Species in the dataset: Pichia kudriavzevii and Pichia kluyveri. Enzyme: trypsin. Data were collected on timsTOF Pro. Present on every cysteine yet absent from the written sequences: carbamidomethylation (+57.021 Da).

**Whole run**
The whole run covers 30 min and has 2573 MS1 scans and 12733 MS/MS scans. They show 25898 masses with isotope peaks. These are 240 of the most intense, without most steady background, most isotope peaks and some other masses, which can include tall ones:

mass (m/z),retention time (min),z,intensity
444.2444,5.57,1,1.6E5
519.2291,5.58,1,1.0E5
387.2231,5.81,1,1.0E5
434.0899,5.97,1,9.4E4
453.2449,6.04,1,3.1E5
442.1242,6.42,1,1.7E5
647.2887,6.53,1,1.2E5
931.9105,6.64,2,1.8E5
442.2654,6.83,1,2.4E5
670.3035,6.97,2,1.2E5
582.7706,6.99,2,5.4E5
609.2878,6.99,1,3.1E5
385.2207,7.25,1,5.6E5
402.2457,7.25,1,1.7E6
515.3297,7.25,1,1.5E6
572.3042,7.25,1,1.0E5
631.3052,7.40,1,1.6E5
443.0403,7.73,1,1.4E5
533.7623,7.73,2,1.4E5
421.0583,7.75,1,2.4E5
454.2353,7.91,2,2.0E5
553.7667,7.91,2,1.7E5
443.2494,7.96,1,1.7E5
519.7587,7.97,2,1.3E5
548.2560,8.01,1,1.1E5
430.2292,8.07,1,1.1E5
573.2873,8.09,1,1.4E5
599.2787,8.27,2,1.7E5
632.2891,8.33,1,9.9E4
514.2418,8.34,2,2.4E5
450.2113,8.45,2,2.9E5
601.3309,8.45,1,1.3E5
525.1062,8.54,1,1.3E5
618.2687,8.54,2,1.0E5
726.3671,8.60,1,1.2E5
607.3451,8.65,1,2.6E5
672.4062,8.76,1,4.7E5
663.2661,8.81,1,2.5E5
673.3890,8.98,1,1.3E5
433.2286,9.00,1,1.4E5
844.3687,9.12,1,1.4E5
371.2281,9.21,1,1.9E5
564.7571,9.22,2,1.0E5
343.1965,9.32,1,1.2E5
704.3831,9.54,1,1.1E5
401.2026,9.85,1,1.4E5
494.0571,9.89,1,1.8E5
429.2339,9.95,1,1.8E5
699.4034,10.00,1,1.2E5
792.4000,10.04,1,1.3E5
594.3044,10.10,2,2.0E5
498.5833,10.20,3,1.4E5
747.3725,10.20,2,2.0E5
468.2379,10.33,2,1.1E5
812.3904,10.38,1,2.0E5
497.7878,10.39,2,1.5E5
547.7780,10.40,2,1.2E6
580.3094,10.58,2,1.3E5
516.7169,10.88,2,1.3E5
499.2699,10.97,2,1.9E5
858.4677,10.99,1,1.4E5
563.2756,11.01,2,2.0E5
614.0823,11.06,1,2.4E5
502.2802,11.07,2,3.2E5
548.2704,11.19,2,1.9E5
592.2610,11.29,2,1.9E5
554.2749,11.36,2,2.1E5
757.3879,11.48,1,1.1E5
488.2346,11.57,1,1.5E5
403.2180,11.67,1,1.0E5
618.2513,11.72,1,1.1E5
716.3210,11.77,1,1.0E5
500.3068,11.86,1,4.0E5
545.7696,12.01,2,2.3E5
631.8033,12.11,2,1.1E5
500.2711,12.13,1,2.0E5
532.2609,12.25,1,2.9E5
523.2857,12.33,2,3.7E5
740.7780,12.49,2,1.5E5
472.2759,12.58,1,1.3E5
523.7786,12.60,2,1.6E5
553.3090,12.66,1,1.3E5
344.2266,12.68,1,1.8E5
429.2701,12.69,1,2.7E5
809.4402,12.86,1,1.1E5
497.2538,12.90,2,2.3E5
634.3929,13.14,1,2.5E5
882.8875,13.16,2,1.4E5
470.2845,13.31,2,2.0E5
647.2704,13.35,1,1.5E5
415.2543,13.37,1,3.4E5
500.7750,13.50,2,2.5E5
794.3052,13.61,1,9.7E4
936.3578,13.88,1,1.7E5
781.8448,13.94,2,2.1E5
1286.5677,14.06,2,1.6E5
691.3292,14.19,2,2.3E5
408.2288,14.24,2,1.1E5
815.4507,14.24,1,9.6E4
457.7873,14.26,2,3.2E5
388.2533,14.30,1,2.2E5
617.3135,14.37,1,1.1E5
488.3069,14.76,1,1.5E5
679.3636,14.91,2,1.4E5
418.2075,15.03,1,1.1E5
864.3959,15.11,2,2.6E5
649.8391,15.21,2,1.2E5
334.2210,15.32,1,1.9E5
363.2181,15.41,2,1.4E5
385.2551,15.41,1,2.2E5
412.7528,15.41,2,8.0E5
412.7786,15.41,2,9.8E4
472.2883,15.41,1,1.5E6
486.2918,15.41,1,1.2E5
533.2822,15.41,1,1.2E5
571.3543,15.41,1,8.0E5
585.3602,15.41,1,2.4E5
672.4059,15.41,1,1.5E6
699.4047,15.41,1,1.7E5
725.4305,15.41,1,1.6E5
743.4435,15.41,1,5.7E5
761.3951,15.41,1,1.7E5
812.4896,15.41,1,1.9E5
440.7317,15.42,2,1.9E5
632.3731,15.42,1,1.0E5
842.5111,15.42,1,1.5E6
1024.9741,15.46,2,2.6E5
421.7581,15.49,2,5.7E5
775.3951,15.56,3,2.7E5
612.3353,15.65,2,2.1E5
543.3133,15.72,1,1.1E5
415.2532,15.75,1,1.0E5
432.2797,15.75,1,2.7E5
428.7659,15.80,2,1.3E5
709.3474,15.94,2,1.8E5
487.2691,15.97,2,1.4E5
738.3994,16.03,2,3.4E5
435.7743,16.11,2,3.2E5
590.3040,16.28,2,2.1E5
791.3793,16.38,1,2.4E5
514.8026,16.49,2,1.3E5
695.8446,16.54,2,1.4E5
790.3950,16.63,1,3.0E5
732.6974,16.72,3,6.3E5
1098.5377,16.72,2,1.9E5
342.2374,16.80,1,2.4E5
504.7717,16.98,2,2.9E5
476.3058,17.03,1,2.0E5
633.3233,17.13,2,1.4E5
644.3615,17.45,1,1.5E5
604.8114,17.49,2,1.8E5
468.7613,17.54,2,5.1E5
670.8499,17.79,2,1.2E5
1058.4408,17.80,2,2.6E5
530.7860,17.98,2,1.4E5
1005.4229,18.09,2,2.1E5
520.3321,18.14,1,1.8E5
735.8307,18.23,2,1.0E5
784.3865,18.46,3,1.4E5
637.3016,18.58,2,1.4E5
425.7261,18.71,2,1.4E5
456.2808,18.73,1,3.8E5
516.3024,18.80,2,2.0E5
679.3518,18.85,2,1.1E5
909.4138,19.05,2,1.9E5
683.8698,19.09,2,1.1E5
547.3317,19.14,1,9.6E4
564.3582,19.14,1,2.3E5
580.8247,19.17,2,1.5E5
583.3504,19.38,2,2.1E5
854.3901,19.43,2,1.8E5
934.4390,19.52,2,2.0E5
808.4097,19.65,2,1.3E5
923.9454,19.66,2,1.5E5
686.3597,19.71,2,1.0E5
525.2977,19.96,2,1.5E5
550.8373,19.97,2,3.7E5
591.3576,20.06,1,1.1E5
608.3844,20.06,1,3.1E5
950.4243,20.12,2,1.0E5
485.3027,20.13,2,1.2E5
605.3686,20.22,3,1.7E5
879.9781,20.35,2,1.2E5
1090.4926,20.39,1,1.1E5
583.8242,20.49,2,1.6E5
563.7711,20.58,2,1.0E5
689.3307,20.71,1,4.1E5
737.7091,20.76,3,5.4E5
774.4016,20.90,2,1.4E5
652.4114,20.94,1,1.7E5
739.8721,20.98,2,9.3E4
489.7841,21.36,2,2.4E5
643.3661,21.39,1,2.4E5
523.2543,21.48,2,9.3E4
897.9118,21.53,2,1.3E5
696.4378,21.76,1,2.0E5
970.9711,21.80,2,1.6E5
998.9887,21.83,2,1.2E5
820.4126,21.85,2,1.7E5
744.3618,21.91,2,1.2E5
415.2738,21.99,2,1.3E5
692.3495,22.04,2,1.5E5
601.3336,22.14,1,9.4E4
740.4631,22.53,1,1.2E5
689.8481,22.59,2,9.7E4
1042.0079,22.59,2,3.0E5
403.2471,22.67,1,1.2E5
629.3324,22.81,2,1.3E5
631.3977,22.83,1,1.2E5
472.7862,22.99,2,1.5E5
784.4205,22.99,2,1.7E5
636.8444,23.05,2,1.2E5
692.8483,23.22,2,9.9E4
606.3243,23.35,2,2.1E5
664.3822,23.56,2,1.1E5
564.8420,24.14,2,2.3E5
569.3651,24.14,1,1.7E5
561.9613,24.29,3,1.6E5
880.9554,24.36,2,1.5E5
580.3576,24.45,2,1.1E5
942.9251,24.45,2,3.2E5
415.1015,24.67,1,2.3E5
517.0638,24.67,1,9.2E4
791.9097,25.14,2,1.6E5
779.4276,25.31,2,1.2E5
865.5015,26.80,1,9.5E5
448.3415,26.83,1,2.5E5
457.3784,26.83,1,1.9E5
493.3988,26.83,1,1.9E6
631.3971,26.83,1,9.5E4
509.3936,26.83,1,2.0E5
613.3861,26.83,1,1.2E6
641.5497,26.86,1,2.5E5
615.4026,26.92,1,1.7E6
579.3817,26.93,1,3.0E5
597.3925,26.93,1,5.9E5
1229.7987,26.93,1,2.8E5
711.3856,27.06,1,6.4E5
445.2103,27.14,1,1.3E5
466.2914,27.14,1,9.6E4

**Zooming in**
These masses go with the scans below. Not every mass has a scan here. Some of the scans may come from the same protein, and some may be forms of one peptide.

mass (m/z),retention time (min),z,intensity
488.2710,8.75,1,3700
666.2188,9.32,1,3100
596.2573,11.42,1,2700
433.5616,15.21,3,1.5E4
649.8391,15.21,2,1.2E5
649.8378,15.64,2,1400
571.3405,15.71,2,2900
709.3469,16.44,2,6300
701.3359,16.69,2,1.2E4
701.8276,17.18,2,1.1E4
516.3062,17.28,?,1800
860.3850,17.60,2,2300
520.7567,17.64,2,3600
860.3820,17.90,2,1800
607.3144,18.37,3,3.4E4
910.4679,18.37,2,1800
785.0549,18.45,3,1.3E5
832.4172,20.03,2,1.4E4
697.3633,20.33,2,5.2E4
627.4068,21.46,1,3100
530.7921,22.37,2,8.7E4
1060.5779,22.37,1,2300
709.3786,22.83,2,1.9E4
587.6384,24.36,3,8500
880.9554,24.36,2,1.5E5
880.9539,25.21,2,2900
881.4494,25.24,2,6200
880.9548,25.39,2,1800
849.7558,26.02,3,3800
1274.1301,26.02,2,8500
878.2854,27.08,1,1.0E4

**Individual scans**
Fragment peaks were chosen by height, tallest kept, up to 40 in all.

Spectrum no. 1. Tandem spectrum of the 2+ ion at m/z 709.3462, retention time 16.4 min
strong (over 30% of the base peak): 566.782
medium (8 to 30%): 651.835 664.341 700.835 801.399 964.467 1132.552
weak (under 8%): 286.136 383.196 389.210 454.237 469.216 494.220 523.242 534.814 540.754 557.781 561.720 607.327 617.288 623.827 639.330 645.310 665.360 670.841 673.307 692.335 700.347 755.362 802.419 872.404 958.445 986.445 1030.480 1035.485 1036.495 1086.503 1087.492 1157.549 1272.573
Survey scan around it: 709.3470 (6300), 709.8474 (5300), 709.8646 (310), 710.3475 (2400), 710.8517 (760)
Annotated peaks: nothing assigned
Leading candidate: no confident match

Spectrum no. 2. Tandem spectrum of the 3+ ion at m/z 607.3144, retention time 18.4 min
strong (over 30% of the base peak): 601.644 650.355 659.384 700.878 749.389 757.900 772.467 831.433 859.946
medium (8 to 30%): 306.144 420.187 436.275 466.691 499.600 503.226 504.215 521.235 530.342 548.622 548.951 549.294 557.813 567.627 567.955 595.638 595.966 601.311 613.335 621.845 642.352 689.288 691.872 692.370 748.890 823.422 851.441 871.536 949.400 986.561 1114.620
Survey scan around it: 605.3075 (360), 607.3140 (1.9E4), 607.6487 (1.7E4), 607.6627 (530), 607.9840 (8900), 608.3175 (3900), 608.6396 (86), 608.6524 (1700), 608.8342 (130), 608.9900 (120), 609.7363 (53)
Annotated peaks:
| m/z | ion |
|---|---|
| 306.144 | b3 |
| 420.187 | b4 |
| 436.275 | y7++ |
| 503.226 | b5-H2O |
| 521.235 | b5 |
| 530.342 | y4 |
| 557.813 | y9++ |
| 601.311 | p-H2O+++ |
| 601.644 | p-NH3+++ |
| 613.335 | y10-NH3++ |
| 621.845 | y10++ |
| 642.352 | y5-NH3 |
| 650.355 | y11++ |
| 659.384 | y5 |
| 689.288 | b7-NH3 |
| 691.872 | y12-H2O++ |
| 692.370 | y12-NH3++ |
| 700.878 | y12++ |
| 748.890 | y13-H2O++ |
| 749.389 | y13-NH3++ |
| 757.900 | y13++ |
| 772.467 | y6 |
| 831.433 | y14++ |
| 859.946 | y15++ |
| 871.536 | y7 |
| 949.400 | b9 |
| 986.561 | y8 |
| 1114.620 | y9 |
Leading candidate: TGFNTGQQDVLENLKR - almost certain, 99%

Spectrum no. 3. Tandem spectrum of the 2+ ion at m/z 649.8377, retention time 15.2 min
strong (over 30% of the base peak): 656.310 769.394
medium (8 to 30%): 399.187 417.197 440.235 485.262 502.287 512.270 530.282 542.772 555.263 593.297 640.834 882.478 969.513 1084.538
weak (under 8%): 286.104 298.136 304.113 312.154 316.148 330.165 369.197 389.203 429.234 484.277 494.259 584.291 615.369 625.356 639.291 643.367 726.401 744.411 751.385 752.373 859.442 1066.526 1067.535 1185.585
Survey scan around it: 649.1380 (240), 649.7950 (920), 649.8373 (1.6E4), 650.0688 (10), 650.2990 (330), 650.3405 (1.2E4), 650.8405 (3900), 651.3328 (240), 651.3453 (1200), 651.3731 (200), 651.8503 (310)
Annotated peaks:
| m/z | ion |
|---|---|
| 286.104 | internal-TDS-H2O |
| 304.113 | internal-TDS |
| 312.154 | b3-H2O |
| 316.148 | internal-DSI |
| 330.165 | b3 |
| 369.197 | y3 |
| 389.203 | a4 |
| 399.187 | b4-H2O |
| 417.197 | b4 |
| 429.234 | internal-DSIL |
| 440.235 | y4 |
| 485.262 | y9++ |
| 502.287 | a5 |
| 512.270 | b5-H2O |
| 530.282 | b5 |
| 542.772 | y10++ |
| 555.263 | y5 |
| 584.291 | y11-H2O++ |
| 593.297 | y11++ |
| 615.369 | a6 |
| 625.356 | b6-H2O |
| 639.291 | y6-NH3 |
| 640.834 | p-H2O++ |
| 643.367 | b6 |
| 656.310 | y6 |
| 726.401 | b7-H2O |
| 744.411 | b7 |
| 751.385 | y7-H2O |
| 752.373 | y7-NH3 |
| 769.394 | y7 |
| 859.442 | b8 |
| 882.478 | y8 |
| 969.513 | y9 |
| 1066.526 | y10-H2O |
| 1067.535 | b10 |
| 1084.538 | y10 |
| 1185.585 | y11 |
Leading candidate: LTDSILTDAHGR - almost certain, 99%

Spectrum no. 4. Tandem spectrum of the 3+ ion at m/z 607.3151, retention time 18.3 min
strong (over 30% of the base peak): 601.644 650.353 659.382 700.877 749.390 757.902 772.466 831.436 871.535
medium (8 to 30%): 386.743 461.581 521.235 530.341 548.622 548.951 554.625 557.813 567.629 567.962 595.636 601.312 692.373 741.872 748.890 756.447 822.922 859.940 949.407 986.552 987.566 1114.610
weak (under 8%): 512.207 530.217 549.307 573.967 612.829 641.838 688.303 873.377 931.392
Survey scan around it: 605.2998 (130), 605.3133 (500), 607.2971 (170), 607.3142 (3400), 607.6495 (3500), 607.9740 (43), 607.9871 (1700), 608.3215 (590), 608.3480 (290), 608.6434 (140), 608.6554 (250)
Same precursor as scan 2 and at about the same time. The peaks in common include that scan's y8, y9, y9++, y11++, y12++, y13++, y14++ and y15++.
Annotated peaks:
| m/z | ion |
|---|---|
| 521.235 | b5 |
| 530.341 | y4 |
| 549.307 | y9-NH3++ |
| 554.625 | y14+++ |
| 557.813 | y9++ |
| 601.312 | p-H2O+++ |
| 601.644 | p-NH3+++ |
| 641.838 | y11-NH3++ |
| 650.353 | y11++ |
| 659.382 | y5 |
| 688.303 | b7-H2O |
| 700.877 | y12++ |
| 748.890 | y13-H2O++ |
| 749.390 | y13-NH3++ |
| 757.902 | y13++ |
| 772.466 | y6 |
| 822.922 | y14-NH3++ |
| 831.436 | y14++ |
| 859.940 | y15++ |
| 871.535 | y7 |
| 931.392 | b9-H2O |
| 949.407 | b9 |
| 986.552 | y8 |
| 1114.610 | y9 |
Leading candidate: TGFNTGQQDVLENLKR - almost certain, 99%

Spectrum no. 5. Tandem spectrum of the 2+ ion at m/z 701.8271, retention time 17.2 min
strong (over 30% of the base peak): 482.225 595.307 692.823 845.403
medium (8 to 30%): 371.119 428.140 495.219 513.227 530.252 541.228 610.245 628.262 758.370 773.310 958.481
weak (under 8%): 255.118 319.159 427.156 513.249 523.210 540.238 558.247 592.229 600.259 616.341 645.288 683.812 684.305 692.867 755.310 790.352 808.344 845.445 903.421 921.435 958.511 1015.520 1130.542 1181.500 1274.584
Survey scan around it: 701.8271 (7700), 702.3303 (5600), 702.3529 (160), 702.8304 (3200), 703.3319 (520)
Annotated peaks:
| m/z | ion |
|---|---|
| 319.159 | y3 |
| 371.119 | b4-NH3 |
| 427.156 | b5-H2O |
| 428.140 | b5-NH3 |
| 482.225 | y4 |
| 530.252 | a6 |
| 540.238 | b6-H2O |
| 541.228 | b6-NH3 |
| 558.247 | b6 |
| 595.307 | y5 |
| 628.262 | b7-NH3 |
| 645.288 | b7 |
| 692.823 | p-H2O++ |
| 758.370 | y6 |
| 790.352 | b8-H2O |
| 808.344 | b8 |
| 845.403 | y7 |
| 903.421 | b9-H2O |
| 921.435 | b9 |
| 958.481 | y8 |
| 1015.520 | y9 |
| 1130.542 | y10 |
| 1181.500 | b11-H2O |
| 1274.584 | y12 |
Leading candidate: QGSN[+0.9840]GISYIYDGK - almost certain, 98%

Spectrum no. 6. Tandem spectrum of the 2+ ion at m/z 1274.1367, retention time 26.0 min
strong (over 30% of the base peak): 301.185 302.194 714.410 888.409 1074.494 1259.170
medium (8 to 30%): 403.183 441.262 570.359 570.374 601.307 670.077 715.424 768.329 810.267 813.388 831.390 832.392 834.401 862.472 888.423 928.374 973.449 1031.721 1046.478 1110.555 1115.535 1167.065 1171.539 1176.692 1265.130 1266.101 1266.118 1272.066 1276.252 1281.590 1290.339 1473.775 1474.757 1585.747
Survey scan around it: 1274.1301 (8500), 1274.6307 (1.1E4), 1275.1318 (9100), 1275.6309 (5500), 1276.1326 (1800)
Annotated peaks:
| m/z | ion |
|---|---|
| 301.185 | y3 |
| 441.262 | b4 |
| 570.359 | y6 |
| 601.307 | b5 |
| 714.410 | y8 |
| 813.388 | b7-H2O |
| 831.390 | b7 |
| 832.392 | b7 iso1 |
| 888.409 | b8 |
| 1074.494 | b9 |
| 1110.555 | y21++ |
| 1167.065 | y22++ |
| 1171.539 | b10 |
| 1265.130 | p-H2O++ |
| 1473.775 | y15 |
| 1585.747 | b14 |
Leading candidate: DVLICETGWPTQGQTFGSLGVPGK - almost certain, 99%

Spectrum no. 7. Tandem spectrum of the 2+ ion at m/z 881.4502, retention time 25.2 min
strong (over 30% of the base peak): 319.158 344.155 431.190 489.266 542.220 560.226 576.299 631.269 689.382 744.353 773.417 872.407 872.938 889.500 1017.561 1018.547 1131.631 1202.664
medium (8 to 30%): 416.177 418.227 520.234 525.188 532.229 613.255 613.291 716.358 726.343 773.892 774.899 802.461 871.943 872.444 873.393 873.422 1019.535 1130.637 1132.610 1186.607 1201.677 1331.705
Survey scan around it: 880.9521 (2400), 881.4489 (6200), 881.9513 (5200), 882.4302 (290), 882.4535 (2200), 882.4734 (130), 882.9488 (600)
Annotated peaks:
| m/z | ion |
|---|---|
| 319.158 | y3 |
| 344.155 | b3 |
| 416.177 | internal-QSEA |
| 418.227 | y4 |
| 431.190 | b4 |
| 489.266 | y5 |
| 542.220 | b5-H2O |
| 560.226 | b5 |
| 576.299 | y6 |
| 613.255 | b6-H2O |
| 631.269 | b6 |
| 689.382 | y7 |
| 716.358 | a7 |
| 726.343 | b7-H2O |
| 744.353 | b7 |
| 773.892 | y15++ |
| 802.461 | y8 |
| 872.444 | p-H2O++ |
| 872.938 | p-NH3++ |
| 873.393 | b8 |
| 889.500 | y9 |
| 1018.547 | y10 |
| 1131.631 | y11 |
| 1186.607 | b11 |
| 1202.664 | y12 |
| 1331.705 | y13 |
Leading candidate: SQQSEAIQ[+0.9840]SIISAVGDK - almost certain, 98%

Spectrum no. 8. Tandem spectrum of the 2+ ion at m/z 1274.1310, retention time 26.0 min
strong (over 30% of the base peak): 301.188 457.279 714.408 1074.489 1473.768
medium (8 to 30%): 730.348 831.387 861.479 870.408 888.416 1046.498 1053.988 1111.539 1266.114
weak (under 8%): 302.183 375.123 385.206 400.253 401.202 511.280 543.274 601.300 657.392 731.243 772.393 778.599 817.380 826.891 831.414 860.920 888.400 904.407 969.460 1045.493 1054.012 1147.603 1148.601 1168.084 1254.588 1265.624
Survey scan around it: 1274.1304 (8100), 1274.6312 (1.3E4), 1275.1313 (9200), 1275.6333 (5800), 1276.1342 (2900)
The same precursor as scan 6 and at about the same time. Recurring here: scan 6's b5, b7, b8, b9, y3, y8 and y15.
Annotated peaks:
| m/z | ion |
|---|---|
| 301.188 | y3 |
| 400.253 | y4 |
| 457.279 | y5 |
| 601.300 | b5 |
| 657.392 | y7 |
| 714.408 | y8 |
| 730.348 | b6 |
| 831.387 | b7 |
| 861.479 | y9 |
| 870.408 | b8-H2O |
| 888.416 | b8 |
| 1045.493 | y20-NH3++ |
| 1046.498 | a9 |
| 1053.988 | y20++ |
| 1074.489 | b9 |
| 1147.603 | y12 |
| 1254.588 | b11-H2O |
| 1265.624 | p-NH3++ |
| 1473.768 | y15 |
Leading candidate: DVLICETGWPTQGQTFGSLGVPGK - almost certain, 99%

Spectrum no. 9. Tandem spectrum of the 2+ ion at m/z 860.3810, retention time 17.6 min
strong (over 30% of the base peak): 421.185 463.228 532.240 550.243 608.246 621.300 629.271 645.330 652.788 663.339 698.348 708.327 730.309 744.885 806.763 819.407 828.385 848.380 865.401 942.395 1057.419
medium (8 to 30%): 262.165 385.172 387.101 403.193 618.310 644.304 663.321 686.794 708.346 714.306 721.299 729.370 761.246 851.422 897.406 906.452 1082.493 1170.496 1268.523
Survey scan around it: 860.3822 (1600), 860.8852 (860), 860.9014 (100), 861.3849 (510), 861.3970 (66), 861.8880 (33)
Annotated peaks:
| m/z | ion |
|---|---|
| 421.185 | y3 |
| 463.228 | b4 |
| 532.240 | b5-H2O |
| 550.243 | b5 |
| 621.300 | y5 |
| 629.271 | y11++ |
| 645.330 | b6-H2O |
| 663.339 | b6 |
| 686.794 | y12++ |
| 708.327 | y6 |
| 721.299 | y13-H2O++ |
| 730.309 | y13++ |
| 828.385 | p-CH4SO++ |
| 865.401 | b8 |
| 942.395 | y8 |
| 1057.419 | y9 |
| 1170.496 | y10 |
Leading candidate: FISDSIDSM[+15.9949]SSLCNK - almost certain, 99%

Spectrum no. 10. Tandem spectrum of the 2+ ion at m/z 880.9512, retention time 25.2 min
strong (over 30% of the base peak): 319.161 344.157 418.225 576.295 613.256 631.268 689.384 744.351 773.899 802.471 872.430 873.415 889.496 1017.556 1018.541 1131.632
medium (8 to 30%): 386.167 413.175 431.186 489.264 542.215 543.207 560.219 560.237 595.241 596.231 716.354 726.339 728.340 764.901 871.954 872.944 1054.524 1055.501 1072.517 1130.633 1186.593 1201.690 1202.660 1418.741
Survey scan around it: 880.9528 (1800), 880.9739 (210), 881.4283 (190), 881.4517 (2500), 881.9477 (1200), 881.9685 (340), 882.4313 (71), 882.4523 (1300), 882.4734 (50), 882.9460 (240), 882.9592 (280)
Compared with scan 7, the neutral mass is about 1.00 Da lighter. Recurring here: scan 7's b7, y3, y4, y5, y6, y7, y8 and y9. Moved by the same mass: scan 7's y10 to 1017.556, y11 to 1130.633, y12 to 1201.690.
Annotated peaks:
| m/z | ion |
|---|---|
| 319.161 | y3 |
| 344.157 | b3 |
| 413.175 | b4-H2O |
| 418.225 | y4 |
| 431.186 | b4 |
| 489.264 | y5 |
| 542.215 | b5-H2O |
| 543.207 | b5-NH3 |
| 560.237 | b5 |
| 576.295 | y6 |
| 613.256 | b6-H2O |
| 631.268 | b6 |
| 689.384 | y7 |
| 716.354 | a7 |
| 726.339 | b7-H2O |
| 744.351 | b7 |
| 764.901 | y15-NH3++ |
| 802.471 | y8 |
| 871.954 | p-H2O++ |
| 872.430 | p-NH3++ |
| 889.496 | y9 |
| 1017.556 | y10 |
| 1054.524 | b10-H2O |
| 1055.501 | b10-NH3 |
| 1072.517 | b10 |
| 1130.633 | y11 |
| 1201.690 | y12 |
Leading candidate: SQQSEAIQSIISAVGDK - almost certain, 99%

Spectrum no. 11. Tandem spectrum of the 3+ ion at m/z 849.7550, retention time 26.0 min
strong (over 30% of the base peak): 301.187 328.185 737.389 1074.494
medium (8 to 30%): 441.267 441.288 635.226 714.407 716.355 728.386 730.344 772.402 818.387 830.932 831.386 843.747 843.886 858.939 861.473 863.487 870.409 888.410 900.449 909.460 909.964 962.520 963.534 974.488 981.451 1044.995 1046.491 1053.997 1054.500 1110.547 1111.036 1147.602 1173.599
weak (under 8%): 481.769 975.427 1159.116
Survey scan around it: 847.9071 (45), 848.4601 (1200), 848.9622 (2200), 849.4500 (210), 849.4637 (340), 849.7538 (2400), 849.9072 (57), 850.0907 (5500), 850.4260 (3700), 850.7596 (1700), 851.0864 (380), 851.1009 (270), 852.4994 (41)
Same neutral mass as scan 8, in a different charge state and at about the same time. Recurring here: scan 8's b7, b8, b9, y3, y8, y9, y12 and y20++.
Annotated peaks:
| m/z | ion |
|---|---|
| 301.187 | y3 |
| 328.185 | b3 |
| 441.267 | b4 |
| 481.769 | y10++ |
| 714.407 | y8 |
| 728.386 | y15-H2O++ |
| 730.344 | b6 |
| 737.389 | y15++ |
| 831.386 | b7 |
| 843.747 | p-H2O+++ |
| 858.939 | y17++ |
| 861.473 | y9 |
| 870.409 | b8-H2O |
| 888.410 | b8 |
| 900.449 | y18-H2O++ |
| 909.460 | y18++ |
| 909.964 | y18++ iso1 |
| 962.520 | y10 |
| 1044.995 | y20-H2O++ |
| 1046.491 | a9 |
| 1053.997 | y20++ |
| 1054.500 | y20++ iso1 |
| 1074.494 | b9 |
| 1110.547 | y21++ |
| 1147.602 | y12 |
Leading candidate: DVLICETGWPTQGQTFGSLGVPGK - highly likely, 90%

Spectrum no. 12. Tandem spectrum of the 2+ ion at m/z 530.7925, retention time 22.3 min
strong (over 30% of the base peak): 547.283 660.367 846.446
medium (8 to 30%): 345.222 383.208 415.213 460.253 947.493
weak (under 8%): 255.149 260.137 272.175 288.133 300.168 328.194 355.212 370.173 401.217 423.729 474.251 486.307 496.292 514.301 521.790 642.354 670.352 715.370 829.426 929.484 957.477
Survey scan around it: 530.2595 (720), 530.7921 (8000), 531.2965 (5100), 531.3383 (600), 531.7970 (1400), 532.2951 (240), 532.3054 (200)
Annotated peaks:
| m/z | ion |
|---|---|
| 260.137 | internal-TW-CO |
| 272.175 | internal-WI-CO |
| 288.133 | internal-TW |
| 300.168 | internal-WI |
| 328.194 | y3-NH3 |
| 345.222 | y3 |
| 383.208 | b3-H2O |
| 401.217 | b3 |
| 415.213 | y7-NH3++ |
| 423.729 | y7++ |
| 460.253 | y4 |
| 474.251 | y8++ |
| 486.307 | a4 |
| 496.292 | b4-H2O |
| 514.301 | b4 |
| 521.790 | p-H2O++ |
| 547.283 | y5 |
| 642.354 | y6-H2O |
| 660.367 | y6 |
| 829.426 | y7-NH3 |
| 846.446 | y7 |
| 929.484 | y8-H2O |
| 947.493 | y8 |
Leading candidate: LTWISDLGR - almost certain, 99%

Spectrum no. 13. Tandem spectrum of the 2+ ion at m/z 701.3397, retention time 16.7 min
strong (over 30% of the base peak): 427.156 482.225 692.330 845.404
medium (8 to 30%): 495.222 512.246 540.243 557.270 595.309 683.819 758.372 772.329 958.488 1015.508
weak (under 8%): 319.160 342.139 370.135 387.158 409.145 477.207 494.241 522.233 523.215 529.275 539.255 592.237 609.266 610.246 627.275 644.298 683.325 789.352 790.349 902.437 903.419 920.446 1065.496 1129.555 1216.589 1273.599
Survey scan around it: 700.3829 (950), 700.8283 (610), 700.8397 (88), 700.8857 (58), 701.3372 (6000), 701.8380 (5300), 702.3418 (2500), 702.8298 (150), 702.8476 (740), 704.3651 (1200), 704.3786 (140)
Relative to scan 5, the neutral mass is about 0.97 Da lighter. Recurring here: scan 5's y3, y4, y5, y6, y7, y8 and y9. Moved by the same mass: scan 5's b6 to 557.270, b7 to 644.298, b9 to 920.446, y10 to 1129.555, y12 to 1273.599.
Annotated peaks:
| m/z | ion |
|---|---|
| 319.160 | y3 |
| 370.135 | b4-NH3 |
| 387.158 | b4 |
| 427.156 | b5-NH3 |
| 482.225 | y4 |
| 529.275 | a6 |
| 539.255 | b6-H2O |
| 540.243 | b6-NH3 |
| 557.270 | b6 |
| 595.309 | y5 |
| 627.275 | b7-NH3 |
| 644.298 | b7 |
| 692.330 | p-H2O++ |
| 758.372 | y6 |
| 789.352 | b8-H2O |
| 845.404 | y7 |
| 902.437 | b9-H2O |
| 903.419 | b9-NH3 |
| 920.446 | b9 |
| 958.488 | y8 |
| 1015.508 | y9 |
| 1065.496 | b10-H2O |
| 1129.555 | y10 |
| 1216.589 | y11 |
| 1273.599 | y12 |
Leading candidate: QGSNGISYIYDGK - almost certain, 99%

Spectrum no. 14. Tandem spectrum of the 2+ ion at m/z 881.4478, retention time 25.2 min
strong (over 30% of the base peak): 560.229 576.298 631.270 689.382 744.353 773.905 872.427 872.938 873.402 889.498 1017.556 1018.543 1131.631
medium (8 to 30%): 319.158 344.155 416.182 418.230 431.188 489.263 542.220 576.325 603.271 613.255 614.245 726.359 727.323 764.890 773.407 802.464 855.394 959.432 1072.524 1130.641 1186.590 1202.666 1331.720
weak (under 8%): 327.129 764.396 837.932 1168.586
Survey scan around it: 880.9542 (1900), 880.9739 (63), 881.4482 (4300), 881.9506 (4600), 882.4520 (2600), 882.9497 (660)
Same precursor as scan 7 and at about the same time. Shared peaks include that scan's y7, y8, y9, y10, y11, y12, y13 and y15++.
Annotated peaks:
| m/z | ion |
|---|---|
| 319.158 | y3 |
| 327.129 | b3-NH3 |
| 344.155 | b3 |
| 418.230 | y4 |
| 431.188 | b4 |
| 489.263 | y5 |
| 542.220 | b5-H2O |
| 560.229 | b5 |
| 576.298 | y6 |
| 603.271 | a6 |
| 613.255 | b6-H2O |
| 614.245 | b6-NH3 |
| 631.270 | b6 |
| 689.382 | y7 |
| 727.323 | b7-NH3 |
| 744.353 | b7 |
| 764.890 | y15-H2O++ |
| 773.905 | y15++ |
| 802.464 | y8 |
| 837.932 | y16++ |
| 855.394 | b8-H2O |
| 872.427 | p-H2O++ |
| 872.938 | p-NH3++ |
| 873.402 | b8 |
| 889.498 | y9 |
| 1018.543 | y10 |
| 1131.631 | y11 |
| 1168.586 | b11-H2O |
| 1186.590 | b11 |
| 1202.666 | y12 |
| 1331.720 | y13 |
Leading candidate: SQQSEAIQ[+0.9840]SIISAVGDK - almost certain, 99%

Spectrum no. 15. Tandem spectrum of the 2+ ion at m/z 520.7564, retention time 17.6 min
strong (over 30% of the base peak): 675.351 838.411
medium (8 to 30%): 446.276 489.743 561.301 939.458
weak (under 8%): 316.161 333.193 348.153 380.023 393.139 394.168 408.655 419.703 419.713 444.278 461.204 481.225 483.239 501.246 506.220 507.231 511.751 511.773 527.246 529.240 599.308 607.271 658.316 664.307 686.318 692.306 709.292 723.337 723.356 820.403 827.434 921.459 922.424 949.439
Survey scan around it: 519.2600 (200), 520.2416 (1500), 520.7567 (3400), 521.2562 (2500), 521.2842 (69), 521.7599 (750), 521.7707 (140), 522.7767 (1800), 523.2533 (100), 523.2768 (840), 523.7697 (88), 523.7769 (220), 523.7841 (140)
Annotated peaks:
| m/z | ion |
|---|---|
| 316.161 | y2-NH3 |
| 333.193 | y2 |
| 348.153 | b3-H2O |
| 393.139 | internal-YND |
| 419.713 | y6++ |
| 446.276 | y3 |
| 511.751 | p-H2O++ |
| 529.240 | internal-NDLW |
| 561.301 | y4 |
| 658.316 | y5-NH3 |
| 675.351 | y5 |
| 820.403 | y6-H2O |
| 838.411 | y6 |
| 921.459 | y7-H2O |
| 922.424 | y7-NH3 |
| 939.458 | y7 |
Leading candidate: TTYNDLWK - almost certain, 99%

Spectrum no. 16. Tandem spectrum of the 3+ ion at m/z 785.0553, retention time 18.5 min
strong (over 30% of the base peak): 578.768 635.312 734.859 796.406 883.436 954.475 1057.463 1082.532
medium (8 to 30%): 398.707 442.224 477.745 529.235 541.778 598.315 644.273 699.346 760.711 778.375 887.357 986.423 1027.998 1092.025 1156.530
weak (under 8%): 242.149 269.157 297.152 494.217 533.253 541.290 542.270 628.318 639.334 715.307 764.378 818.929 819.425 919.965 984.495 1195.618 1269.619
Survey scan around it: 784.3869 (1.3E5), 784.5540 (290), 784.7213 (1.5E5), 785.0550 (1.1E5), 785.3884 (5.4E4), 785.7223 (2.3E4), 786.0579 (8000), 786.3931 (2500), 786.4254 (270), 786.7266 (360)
Annotated peaks:
| m/z | ion |
|---|---|
| 477.745 | b8++ |
| 533.253 | b9-NH3++ |
| 541.778 | b9++ |
| 578.768 | y10++ |
| 598.315 | b10++ |
| 635.312 | y11++ |
| 639.334 | b5 |
| 699.346 | y12++ |
| 778.375 | p-H2O+++ |
| 954.475 | b8 |
| 1082.532 | b9 |
| 1156.530 | y10 |
| 1195.618 | b10 |
| 1269.619 | y11 |
Leading candidate: GVYRYDISQLPSNNPIEDDR isolated at M+2 - about even, 60%

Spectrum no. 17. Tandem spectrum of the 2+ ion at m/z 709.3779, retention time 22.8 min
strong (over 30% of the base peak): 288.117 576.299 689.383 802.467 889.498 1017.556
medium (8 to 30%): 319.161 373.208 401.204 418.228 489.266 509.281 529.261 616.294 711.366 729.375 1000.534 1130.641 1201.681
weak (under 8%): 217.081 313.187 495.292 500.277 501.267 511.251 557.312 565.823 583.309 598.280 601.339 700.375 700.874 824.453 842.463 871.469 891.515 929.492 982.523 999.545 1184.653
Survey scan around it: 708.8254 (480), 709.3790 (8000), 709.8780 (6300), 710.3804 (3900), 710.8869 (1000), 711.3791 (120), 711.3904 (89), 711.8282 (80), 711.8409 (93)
Against scan 10, the neutral mass is about 343.15 Da lighter. Shared peaks include that scan's y5, y6, y7, y8, y9, y10, y11 and y12. Shifted by that mass: that scan's b6 to 288.117 (b3 here), b7 to 401.204 (b4 here), b10 to 729.375 (b7 here).
Annotated peaks:
| m/z | ion |
|---|---|
| 217.081 | b2 |
| 288.117 | b3 |
| 313.187 | internal-AIQ |
| 319.161 | y3 |
| 373.208 | a4 |
| 401.204 | b4 |
| 418.228 | y4 |
| 489.266 | y5 |
| 500.277 | y10-H2O++ |
| 501.267 | a5 |
| 509.281 | y10++ |
| 511.251 | b5-H2O |
| 529.261 | b5 |
| 557.312 | y11-NH3++ |
| 565.823 | y11++ |
| 576.299 | y6 |
| 598.280 | b6-H2O |
| 601.339 | y12++ |
| 616.294 | b6 |
| 689.383 | y7 |
| 700.375 | p-H2O++ |
| 700.874 | p-NH3++ |
| 711.366 | b7-H2O |
| 729.375 | b7 |
| 802.467 | y8 |
| 824.453 | b8-H2O |
| 842.463 | b8 |
| 889.498 | y9 |
| 929.492 | b9 |
| 982.523 | b10-H2O |
| 999.545 | y10-H2O |
| 1000.534 | b10 |
| 1017.556 | y10 |
| 1130.641 | y11 |
| 1184.653 | y12-NH3 |
| 1201.681 | y12 |
Leading candidate: SEAIQSIISAVGDK - almost certain, 99%

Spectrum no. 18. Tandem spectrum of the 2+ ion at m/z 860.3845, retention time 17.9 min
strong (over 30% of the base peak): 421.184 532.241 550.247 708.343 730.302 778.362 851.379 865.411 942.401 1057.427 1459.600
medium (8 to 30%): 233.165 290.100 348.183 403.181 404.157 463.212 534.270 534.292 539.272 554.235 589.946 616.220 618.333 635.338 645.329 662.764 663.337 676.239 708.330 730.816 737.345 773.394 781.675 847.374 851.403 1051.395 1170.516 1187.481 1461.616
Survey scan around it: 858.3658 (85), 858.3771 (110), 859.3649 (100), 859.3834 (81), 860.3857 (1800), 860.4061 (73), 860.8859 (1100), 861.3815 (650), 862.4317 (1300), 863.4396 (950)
The same precursor as scan 9 and at about the same time. Shared peaks include that scan's b6, b8, y3, y6, y8, y9, y10 and y13++.
Annotated peaks:
| m/z | ion |
|---|---|
| 233.165 | a2 |
| 290.100 | internal-SDS |
| 403.181 | internal-ISDS |
| 404.157 | y3-NH3 |
| 421.184 | y3 |
| 463.212 | b4 |
| 532.241 | b5-H2O |
| 534.270 | y4 |
| 550.247 | b5 |
| 635.338 | a6 |
| 645.329 | b6-H2O |
| 663.337 | b6 |
| 708.330 | y6 |
| 730.302 | y13++ |
| 778.362 | b7 |
| 847.374 | b8-H2O |
| 851.379 | p-H2O++ |
| 865.411 | b8 |
| 942.401 | y8 |
| 1057.427 | y9 |
| 1170.516 | y10 |
| 1459.600 | b13 |
Leading candidate: FISDSIDSM[+15.9949]SSLCNK - almost certain, 99%

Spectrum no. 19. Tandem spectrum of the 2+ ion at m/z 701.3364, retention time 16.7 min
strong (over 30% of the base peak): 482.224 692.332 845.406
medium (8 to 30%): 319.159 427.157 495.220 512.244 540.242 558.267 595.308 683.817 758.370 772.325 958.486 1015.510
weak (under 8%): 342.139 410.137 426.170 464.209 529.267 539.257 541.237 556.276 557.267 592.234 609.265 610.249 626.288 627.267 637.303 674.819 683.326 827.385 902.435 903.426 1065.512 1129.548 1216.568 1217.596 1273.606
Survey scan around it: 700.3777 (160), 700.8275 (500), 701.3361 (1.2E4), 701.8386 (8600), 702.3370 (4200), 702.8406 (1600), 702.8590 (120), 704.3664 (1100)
The same precursor as scan 13 and at about the same time. Shared peaks include scan 13's y5, y6, y7, y8, y9, y10, y11 and y12.
Annotated peaks:
| m/z | ion |
|---|---|
| 319.159 | y3 |
| 426.170 | b5-H2O |
| 427.157 | b5-NH3 |
| 464.209 | y4-H2O |
| 482.224 | y4 |
| 539.257 | b6-H2O |
| 540.242 | b6-NH3 |
| 556.276 | y10-H2O++ |
| 557.267 | b6 |
| 595.308 | y5 |
| 626.288 | b7-H2O |
| 627.267 | b7-NH3 |
| 637.303 | y12++ |
| 692.332 | p-H2O++ |
| 758.370 | y6 |
| 827.385 | y7-H2O |
| 845.406 | y7 |
| 902.435 | b9-H2O |
| 903.426 | b9-NH3 |
| 958.486 | y8 |
| 1015.510 | y9 |
| 1065.512 | b10-H2O |
| 1129.548 | y10 |
| 1216.568 | y11 |
| 1273.606 | y12 |
Leading candidate: QGSNGISYIYDGK - almost certain, 99%

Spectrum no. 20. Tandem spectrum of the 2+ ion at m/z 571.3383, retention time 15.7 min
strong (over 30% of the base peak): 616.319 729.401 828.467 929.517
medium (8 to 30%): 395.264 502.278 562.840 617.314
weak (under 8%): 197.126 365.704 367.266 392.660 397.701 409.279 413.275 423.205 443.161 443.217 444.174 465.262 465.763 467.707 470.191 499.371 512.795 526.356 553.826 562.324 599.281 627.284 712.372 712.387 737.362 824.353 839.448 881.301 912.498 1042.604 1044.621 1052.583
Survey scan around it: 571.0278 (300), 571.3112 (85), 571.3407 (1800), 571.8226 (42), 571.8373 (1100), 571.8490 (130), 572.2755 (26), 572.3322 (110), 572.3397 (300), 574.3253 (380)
Annotated peaks:
| m/z | ion |
|---|---|
| 395.264 | b4-H2O |
| 413.275 | b4 |
| 465.262 | y8++ |
| 465.763 | y8++ iso1 |
| 502.278 | y4 |
| 512.795 | y9-H2O++ |
| 526.356 | b5 |
| 562.324 | p-H2O++ |
| 599.281 | y5-NH3 |
| 616.319 | y5 |
| 712.372 | y6-NH3 |
| 729.401 | y6 |
| 828.467 | y7 |
| 912.498 | y8-NH3 |
| 929.517 | y8 |
| 1042.604 | y9 |
Leading candidate: VLTVINAQQR - almost certain, 99%

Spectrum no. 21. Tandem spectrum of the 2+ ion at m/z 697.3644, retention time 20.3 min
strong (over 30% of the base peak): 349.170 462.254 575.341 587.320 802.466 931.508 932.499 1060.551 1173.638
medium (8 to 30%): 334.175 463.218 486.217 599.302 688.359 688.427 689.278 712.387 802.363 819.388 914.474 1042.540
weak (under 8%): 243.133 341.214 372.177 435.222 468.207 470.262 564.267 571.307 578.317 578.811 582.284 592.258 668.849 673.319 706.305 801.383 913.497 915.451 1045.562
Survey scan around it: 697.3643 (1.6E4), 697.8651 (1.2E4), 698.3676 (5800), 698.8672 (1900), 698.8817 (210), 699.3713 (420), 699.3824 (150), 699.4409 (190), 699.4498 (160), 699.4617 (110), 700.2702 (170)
Annotated peaks:
| m/z | ion |
|---|---|
| 243.133 | internal-LE |
| 334.175 | b3 |
| 349.170 | y3 |
| 372.177 | internal-LEE |
| 435.222 | a4 |
| 462.254 | y4 |
| 463.218 | b4 |
| 470.262 | internal-ENII |
| 486.217 | internal-LEEN |
| 564.267 | a5 |
| 575.341 | y5 |
| 578.317 | y10-H2O++ |
| 578.811 | y10-NH3++ |
| 587.320 | y10++ |
| 592.258 | b5 |
| 668.849 | y11++ |
| 688.359 | p-H2O++ |
| 688.427 | y6 |
| 689.278 | b6-NH3 |
| 706.305 | b6 |
| 801.383 | b7-H2O |
| 802.363 | b7-NH3 |
| 802.466 | y7 |
| 819.388 | b7 |
| 913.497 | y8-H2O |
| 914.474 | b8-H2O |
| 915.451 | b8-NH3 |
| 931.508 | y8 |
| 1042.540 | y9-H2O |
| 1045.562 | b9 |
| 1060.551 | y9 |
| 1173.638 | y10 |
Leading candidate: GYLEENIIISDK - almost certain, 99%

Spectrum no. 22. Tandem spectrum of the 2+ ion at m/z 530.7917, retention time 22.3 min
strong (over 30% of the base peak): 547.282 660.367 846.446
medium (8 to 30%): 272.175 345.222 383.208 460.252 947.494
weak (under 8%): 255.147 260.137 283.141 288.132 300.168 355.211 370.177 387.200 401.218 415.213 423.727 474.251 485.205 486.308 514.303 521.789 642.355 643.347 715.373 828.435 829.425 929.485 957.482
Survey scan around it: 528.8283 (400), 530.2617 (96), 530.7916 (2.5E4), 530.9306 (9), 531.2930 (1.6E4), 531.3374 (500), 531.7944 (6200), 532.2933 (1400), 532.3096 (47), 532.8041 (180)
Same precursor as scan 12 and at about the same time. The peaks in common include scan 12's y3, y4, y5, y6, y7, y7++, y8 and y8++.
Annotated peaks:
| m/z | ion |
|---|---|
| 260.137 | internal-TW-CO |
| 272.175 | internal-WI-CO |
| 288.132 | internal-TW |
| 300.168 | internal-WI |
| 345.222 | y3 |
| 383.208 | b3-H2O |
| 387.200 | internal-WIS |
| 401.218 | b3 |
| 415.213 | y7-NH3++ |
| 423.727 | y7++ |
| 460.252 | y4 |
| 474.251 | y8++ |
| 486.308 | a4 |
| 514.303 | b4 |
| 521.789 | p-H2O++ |
| 547.282 | y5 |
| 642.355 | y6-H2O |
| 660.367 | y6 |
| 828.435 | y7-H2O |
| 829.425 | y7-NH3 |
| 846.446 | y7 |
| 929.485 | y8-H2O |
| 947.494 | y8 |
Leading candidate: LTWISDLGR - almost certain, 99%

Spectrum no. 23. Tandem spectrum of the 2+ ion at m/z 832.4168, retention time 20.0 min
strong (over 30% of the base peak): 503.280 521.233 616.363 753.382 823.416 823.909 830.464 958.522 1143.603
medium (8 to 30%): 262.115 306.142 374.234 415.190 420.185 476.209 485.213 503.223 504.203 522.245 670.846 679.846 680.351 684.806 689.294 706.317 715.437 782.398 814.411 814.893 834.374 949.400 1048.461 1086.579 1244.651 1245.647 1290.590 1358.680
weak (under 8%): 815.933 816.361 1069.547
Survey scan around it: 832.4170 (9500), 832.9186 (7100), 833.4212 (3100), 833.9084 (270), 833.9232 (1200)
Relative to scan 2, this peptide measures about 156.10 Da lighter. The peaks in common include that scan's b3, b4, b5 and b9. Moved by the same mass: scan 2's y4 to 374.234 (y3 here), y5 to 503.280 (y4 here), y6 to 616.363 (y5 here), y7 to 715.437 (y6 here), y8 to 830.464 (y7 here).
Annotated peaks:
| m/z | ion |
|---|---|
| 306.142 | b3 |
| 374.234 | y3 |
| 415.190 | internal-TGQQ |
| 420.185 | b4 |
| 503.223 | b5-H2O |
| 503.280 | y4 |
| 504.203 | b5-NH3 |
| 521.233 | b5 |
| 616.363 | y5 |
| 670.846 | y12-H2O++ |
| 679.846 | y12++ |
| 680.351 | y12++ iso1 |
| 689.294 | b7-NH3 |
| 706.317 | b7 |
| 715.437 | y6 |
| 753.382 | y13++ |
| 816.361 | b8-H2O |
| 823.416 | p-H2O++ |
| 823.909 | p-NH3++ |
| 830.464 | y7 |
| 834.374 | b8 |
| 949.400 | b9 |
| 958.522 | y8 |
| 1048.461 | b10 |
| 1069.547 | y9-NH3 |
| 1086.579 | y9 |
| 1143.603 | y10 |
| 1244.651 | y11 |
| 1290.590 | b12 |
| 1358.680 | y12 |
Leading candidate: TGFNTGQQDVLENLK - almost certain, 99%

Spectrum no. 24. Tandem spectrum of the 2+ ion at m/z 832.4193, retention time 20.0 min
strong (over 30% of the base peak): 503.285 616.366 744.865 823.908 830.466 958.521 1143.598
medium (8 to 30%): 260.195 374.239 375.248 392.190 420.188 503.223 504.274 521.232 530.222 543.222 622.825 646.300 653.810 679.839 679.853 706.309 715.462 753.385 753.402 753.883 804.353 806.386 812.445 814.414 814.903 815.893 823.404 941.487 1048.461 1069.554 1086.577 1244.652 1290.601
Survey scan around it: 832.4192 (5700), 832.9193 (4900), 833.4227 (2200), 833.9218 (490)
The same precursor as scan 23 and at about the same time. The peaks in common include scan 23's y5, y7, y8, y9, y10, y11, y12++ and y13++.
Annotated peaks:
| m/z | ion |
|---|---|
| 260.195 | y2 |
| 374.239 | y3 |
| 392.190 | a4 |
| 420.188 | b4 |
| 503.223 | b5-H2O |
| 503.285 | y4 |
| 521.232 | b5 |
| 616.366 | y5 |
| 622.825 | y11++ |
| 679.853 | y12++ |
| 706.309 | b7 |
| 744.865 | y13-NH3++ |
| 753.385 | y13++ |
| 753.883 | y13++ iso1 |
| 812.445 | y7-H2O |
| 823.404 | p-H2O++ |
| 823.908 | p-NH3++ |
| 830.466 | y7 |
| 941.487 | y8-NH3 |
| 958.521 | y8 |
| 1048.461 | b10 |
| 1069.554 | y9-NH3 |
| 1086.577 | y9 |
| 1143.598 | y10 |
| 1244.652 | y11 |
| 1290.601 | b12 |
Leading candidate: TGFNTGQQDVLENLK - almost certain, 99%

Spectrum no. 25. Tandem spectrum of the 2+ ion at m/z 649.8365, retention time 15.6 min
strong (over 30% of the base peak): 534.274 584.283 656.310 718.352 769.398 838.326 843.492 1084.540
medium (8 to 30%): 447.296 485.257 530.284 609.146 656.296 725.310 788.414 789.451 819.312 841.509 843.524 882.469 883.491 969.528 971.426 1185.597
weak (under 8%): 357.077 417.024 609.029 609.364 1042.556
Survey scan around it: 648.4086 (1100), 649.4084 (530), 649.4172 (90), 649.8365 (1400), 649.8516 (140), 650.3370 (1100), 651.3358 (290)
Same precursor as scan 3 and at about the same time. The peaks in common include that scan's b5, y6, y7, y8, y9, y9++, y10 and y11.
Annotated peaks:
| m/z | ion |
|---|---|
| 485.257 | y9++ |
| 530.284 | b5 |
| 534.274 | b10++ |
| 584.283 | y11-H2O++ |
| 656.310 | y6 |
| 769.398 | y7 |
| 882.469 | y8 |
| 969.528 | y9 |
| 1084.540 | y10 |
| 1185.597 | y11 |
Leading candidate: LTDSILTDAHGR - almost certain, 99%

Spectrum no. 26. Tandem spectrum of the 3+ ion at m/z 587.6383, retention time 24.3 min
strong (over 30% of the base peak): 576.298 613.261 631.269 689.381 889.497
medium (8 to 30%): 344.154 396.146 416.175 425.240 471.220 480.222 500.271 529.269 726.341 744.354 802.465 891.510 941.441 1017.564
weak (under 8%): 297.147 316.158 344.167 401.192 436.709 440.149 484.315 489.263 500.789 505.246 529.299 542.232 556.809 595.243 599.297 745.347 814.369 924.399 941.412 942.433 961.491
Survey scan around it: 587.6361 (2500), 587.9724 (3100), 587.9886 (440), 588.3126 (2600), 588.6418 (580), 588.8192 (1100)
Same neutral mass as scan 10, in a different charge state. Recurring here: that scan's b6, b7, y5, y6, y7, y8, y9 and y10.
Annotated peaks:
| m/z | ion |
|---|---|
| 316.158 | a3 |
| 344.154 | b3 |
| 416.175 | internal-QSEA |
| 489.263 | y5 |
| 500.271 | y10-H2O++ |
| 556.809 | y11-H2O++ |
| 576.298 | y6 |
| 613.261 | b6-H2O |
| 631.269 | b6 |
| 689.381 | y7 |
| 726.341 | b7-H2O |
| 744.354 | b7 |
| 802.465 | y8 |
| 889.497 | y9 |
| 941.441 | b9-H2O |
| 942.433 | b9-NH3 |
| 1017.564 | y10 |
Leading candidate: SQQSEAIQSIISAVGDK - almost certain, 99%

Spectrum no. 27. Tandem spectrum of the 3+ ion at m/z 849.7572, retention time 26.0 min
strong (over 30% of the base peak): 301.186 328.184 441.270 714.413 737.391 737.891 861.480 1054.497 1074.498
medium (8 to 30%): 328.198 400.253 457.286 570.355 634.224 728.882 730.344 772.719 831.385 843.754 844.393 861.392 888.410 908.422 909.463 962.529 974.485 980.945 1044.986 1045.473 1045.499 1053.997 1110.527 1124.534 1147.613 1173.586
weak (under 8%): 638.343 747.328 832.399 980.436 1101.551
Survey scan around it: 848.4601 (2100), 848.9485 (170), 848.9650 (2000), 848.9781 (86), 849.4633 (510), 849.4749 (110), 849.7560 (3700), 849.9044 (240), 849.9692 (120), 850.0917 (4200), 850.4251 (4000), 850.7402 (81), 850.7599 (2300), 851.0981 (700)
The same neutral mass as scan 8, at another charge and at about the same time. The peaks in common include scan 8's b8, b9, y3, y4, y8, y9, y12 and y20++.
Annotated peaks:
| m/z | ion |
|---|---|
| 301.186 | y3 |
| 328.184 | b3 |
| 400.253 | y4 |
| 441.270 | b4 |
| 570.355 | y6 |
| 638.343 | y13++ |
| 714.413 | y8 |
| 728.882 | y15-NH3++ |
| 730.344 | b6 |
| 737.391 | y15++ |
| 737.891 | y15++ iso1 |
| 831.385 | b7 |
| 843.754 | p-H2O+++ |
| 861.480 | y9 |
| 888.410 | b8 |
| 909.463 | y18++ |
| 962.529 | y10 |
| 1044.986 | y20-H2O++ |
| 1045.499 | y20-NH3++ |
| 1053.997 | y20++ |
| 1054.497 | y20++ iso1 |
| 1074.498 | b9 |
| 1101.551 | y21-H2O++ |
| 1110.527 | y21++ |
| 1147.613 | y12 |
Leading candidate: DVLICETGWPTQGQTFGSLGVPGK - almost certain, 99%

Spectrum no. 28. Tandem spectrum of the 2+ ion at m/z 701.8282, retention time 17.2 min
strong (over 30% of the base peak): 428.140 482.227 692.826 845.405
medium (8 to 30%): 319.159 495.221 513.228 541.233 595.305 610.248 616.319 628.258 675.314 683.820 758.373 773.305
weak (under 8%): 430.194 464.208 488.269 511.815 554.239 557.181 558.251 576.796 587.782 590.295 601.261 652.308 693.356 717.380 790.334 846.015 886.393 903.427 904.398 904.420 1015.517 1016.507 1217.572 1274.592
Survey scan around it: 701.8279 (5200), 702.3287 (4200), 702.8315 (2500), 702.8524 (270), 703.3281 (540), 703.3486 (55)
The same precursor as scan 5 and at about the same time. Recurring here: scan 5's b6, y3, y4, y5, y6, y7, y9 and y12.
Annotated peaks:
| m/z | ion |
|---|---|
| 319.159 | y3 |
| 428.140 | b5-NH3 |
| 464.208 | y4-H2O |
| 482.227 | y4 |
| 541.233 | b6-NH3 |
| 558.251 | b6 |
| 595.305 | y5 |
| 628.258 | b7-NH3 |
| 692.826 | p-H2O++ |
| 758.373 | y6 |
| 790.334 | b8-H2O |
| 845.405 | y7 |
| 903.427 | b9-H2O |
| 904.398 | b9-NH3 |
| 1015.517 | y9 |
| 1217.572 | y11 |
| 1274.592 | y12 |
Leading candidate: QGSN[+0.9840]GISYIYDGK - highly likely, 95%

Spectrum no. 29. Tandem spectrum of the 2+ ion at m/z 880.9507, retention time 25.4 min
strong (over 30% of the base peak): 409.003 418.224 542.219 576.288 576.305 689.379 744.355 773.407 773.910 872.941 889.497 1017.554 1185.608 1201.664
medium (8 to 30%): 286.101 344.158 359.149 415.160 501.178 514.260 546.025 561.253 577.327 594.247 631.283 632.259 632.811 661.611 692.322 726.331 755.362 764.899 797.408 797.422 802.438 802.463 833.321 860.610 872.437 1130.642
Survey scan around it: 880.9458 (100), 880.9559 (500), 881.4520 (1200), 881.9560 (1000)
Same precursor as scan 10 and at about the same time. Shared peaks include that scan's y4, y6, y7, y8, y9, y10, y11 and y12.
Annotated peaks:
| m/z | ion |
|---|---|
| 344.158 | b3 |
| 418.224 | y4 |
| 542.219 | b5-H2O |
| 576.305 | y6 |
| 689.379 | y7 |
| 726.331 | b7-H2O |
| 744.355 | b7 |
| 764.899 | y15-NH3++ |
| 773.407 | y15++ |
| 773.910 | y15++ iso1 |
| 802.463 | y8 |
| 872.437 | p-NH3++ |
| 889.497 | y9 |
| 1017.554 | y10 |
| 1130.642 | y11 |
| 1185.608 | b11 |
| 1201.664 | y12 |
Leading candidate: SQQSEAIQSIISAVGDK - almost certain, 99%

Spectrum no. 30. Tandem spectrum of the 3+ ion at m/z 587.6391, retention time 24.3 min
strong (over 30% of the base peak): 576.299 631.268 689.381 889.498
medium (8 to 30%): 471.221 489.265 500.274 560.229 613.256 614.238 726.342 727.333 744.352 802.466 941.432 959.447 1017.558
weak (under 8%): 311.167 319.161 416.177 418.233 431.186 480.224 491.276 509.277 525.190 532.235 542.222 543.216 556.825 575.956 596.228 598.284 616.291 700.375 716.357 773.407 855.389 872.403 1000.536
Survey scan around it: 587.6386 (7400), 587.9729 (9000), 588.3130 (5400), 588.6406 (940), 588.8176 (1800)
Same precursor as scan 26 and at about the same time. Shared peaks include that scan's b6, b7, y5, y6, y7, y8, y9 and y10.
Annotated peaks:
| m/z | ion |
|---|---|
| 319.161 | y3 |
| 416.177 | internal-QSEA |
| 418.233 | y4 |
| 431.186 | b4 |
| 489.265 | y5 |
| 500.274 | y10-H2O++ |
| 509.277 | y10++ |
| 532.235 | a5 |
| 542.222 | b5-H2O |
| 556.825 | y11-H2O++ |
| 560.229 | b5 |
| 576.299 | y6 |
| 613.256 | b6-H2O |
| 614.238 | b6-NH3 |
| 631.268 | b6 |
| 689.381 | y7 |
| 700.375 | y14-H2O++ |
| 716.357 | a7 |
| 726.342 | b7-H2O |
| 727.333 | b7-NH3 |
| 744.352 | b7 |
| 773.407 | y15++ |
| 802.466 | y8 |
| 855.389 | b8-NH3 |
| 872.403 | b8 |
| 889.498 | y9 |
| 941.432 | b9-H2O |
| 959.447 | b9 |
| 1000.536 | y10-NH3 |
| 1017.558 | y10 |
Leading candidate: SQQSEAIQSIISAVGDK - almost certain, 99%

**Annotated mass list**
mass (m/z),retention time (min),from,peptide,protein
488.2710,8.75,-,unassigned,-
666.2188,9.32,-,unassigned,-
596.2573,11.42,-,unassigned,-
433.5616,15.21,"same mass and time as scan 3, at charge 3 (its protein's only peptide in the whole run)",LTDSILTDAHGR,"Beta-1,3-glucan linked protein (A0AAV5R974) (rests on one peptide)"
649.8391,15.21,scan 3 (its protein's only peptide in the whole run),LTDSILTDAHGR,"Beta-1,3-glucan linked protein (A0AAV5R974) (rests on one peptide)"
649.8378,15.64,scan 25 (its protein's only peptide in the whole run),LTDSILTDAHGR,"Beta-1,3-glucan linked protein (A0AAV5R974) (rests on one peptide)"
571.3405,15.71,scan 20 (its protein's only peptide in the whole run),VLTVINAQQR,60S ribosomal protein L35-B (A0A1V2LQQ0) (rests on one peptide)
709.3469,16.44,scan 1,unassigned,-
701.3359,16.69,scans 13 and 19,QGSNGISYIYDGK,Crh-like protein (A0AAV5R6C8)
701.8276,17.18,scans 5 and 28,QGSN[+0.9840]GISYIYDGK,Crh-like protein (A0AAV5R6C8)
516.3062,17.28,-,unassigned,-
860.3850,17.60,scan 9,FISDSIDSM[+15.9949]SSLCNK,Family 17 glucosidase (A0AAV5R0K2)
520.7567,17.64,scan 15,TTYNDLWK,Family 17 glucosidase (A0AAV5R0K2)
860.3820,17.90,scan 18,FISDSIDSM[+15.9949]SSLCNK,Family 17 glucosidase (A0AAV5R0K2)
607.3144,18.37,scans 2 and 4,TGFNTGQQDVLENLKR,Crh-like protein (A0AAV5R6C8)
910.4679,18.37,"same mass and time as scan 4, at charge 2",TGFNTGQQDVLENLKR,Crh-like protein (A0AAV5R6C8)
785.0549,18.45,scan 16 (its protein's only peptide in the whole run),GVYRYDISQLPSNNPIEDDR isolated at M+2 (uncertain),"Type 2C protein phosphatase (A0AAV5R3K9), if the peptide is right (rests on one peptide)"
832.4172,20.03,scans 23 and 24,TGFNTGQQDVLENLK,Crh-like protein (A0AAV5R6C8)
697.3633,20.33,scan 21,GYLEENIIISDK,Crh-like protein (A0AAV5R6C8)
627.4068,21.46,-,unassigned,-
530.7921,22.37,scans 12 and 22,LTWISDLGR,Crh-like protein (A0AAV5R6C8)
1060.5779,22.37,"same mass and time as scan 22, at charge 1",LTWISDLGR,Crh-like protein (A0AAV5R6C8)
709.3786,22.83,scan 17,SEAIQSIISAVGDK,Family 17 glucosidase (A0AAV5R0K2)
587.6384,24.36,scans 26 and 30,SQQSEAIQSIISAVGDK,Family 17 glucosidase (A0AAV5R0K2)
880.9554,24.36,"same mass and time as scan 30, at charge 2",SQQSEAIQSIISAVGDK,Family 17 glucosidase (A0AAV5R0K2)
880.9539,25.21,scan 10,SQQSEAIQSIISAVGDK,Family 17 glucosidase (A0AAV5R0K2)
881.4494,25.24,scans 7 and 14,SQQSEAIQ[+0.9840]SIISAVGDK,Family 17 glucosidase (A0AAV5R0K2)
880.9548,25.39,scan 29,SQQSEAIQSIISAVGDK,Family 17 glucosidase (A0AAV5R0K2)
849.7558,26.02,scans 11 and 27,DVLICETGWPTQGQTFGSLGVPGK,Family 17 glucosidase (A0AAV5R0K2)
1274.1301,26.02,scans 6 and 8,DVLICETGWPTQGQTFGSLGVPGK,Family 17 glucosidase (A0AAV5R0K2)
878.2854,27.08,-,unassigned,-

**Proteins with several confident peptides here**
- Scans 2, 4, 5, 12, 13, 19, 21, 22, 23, 24 and 28: 5 peptides of Crh-like protein (DAPK24_027260, A0AAV5R6C8). These scans cover residues 309-358 of its 508 residues.
- Scans 6, 7, 8, 9, 10, 11, 14, 15, 17, 18, 26, 27, 29 and 30: 5 peptides of Family 17 glucosidase (DAPK24_011170, A0AAV5R0K2). These scans cover residues 329-384 and 389-396 of its 410 residues.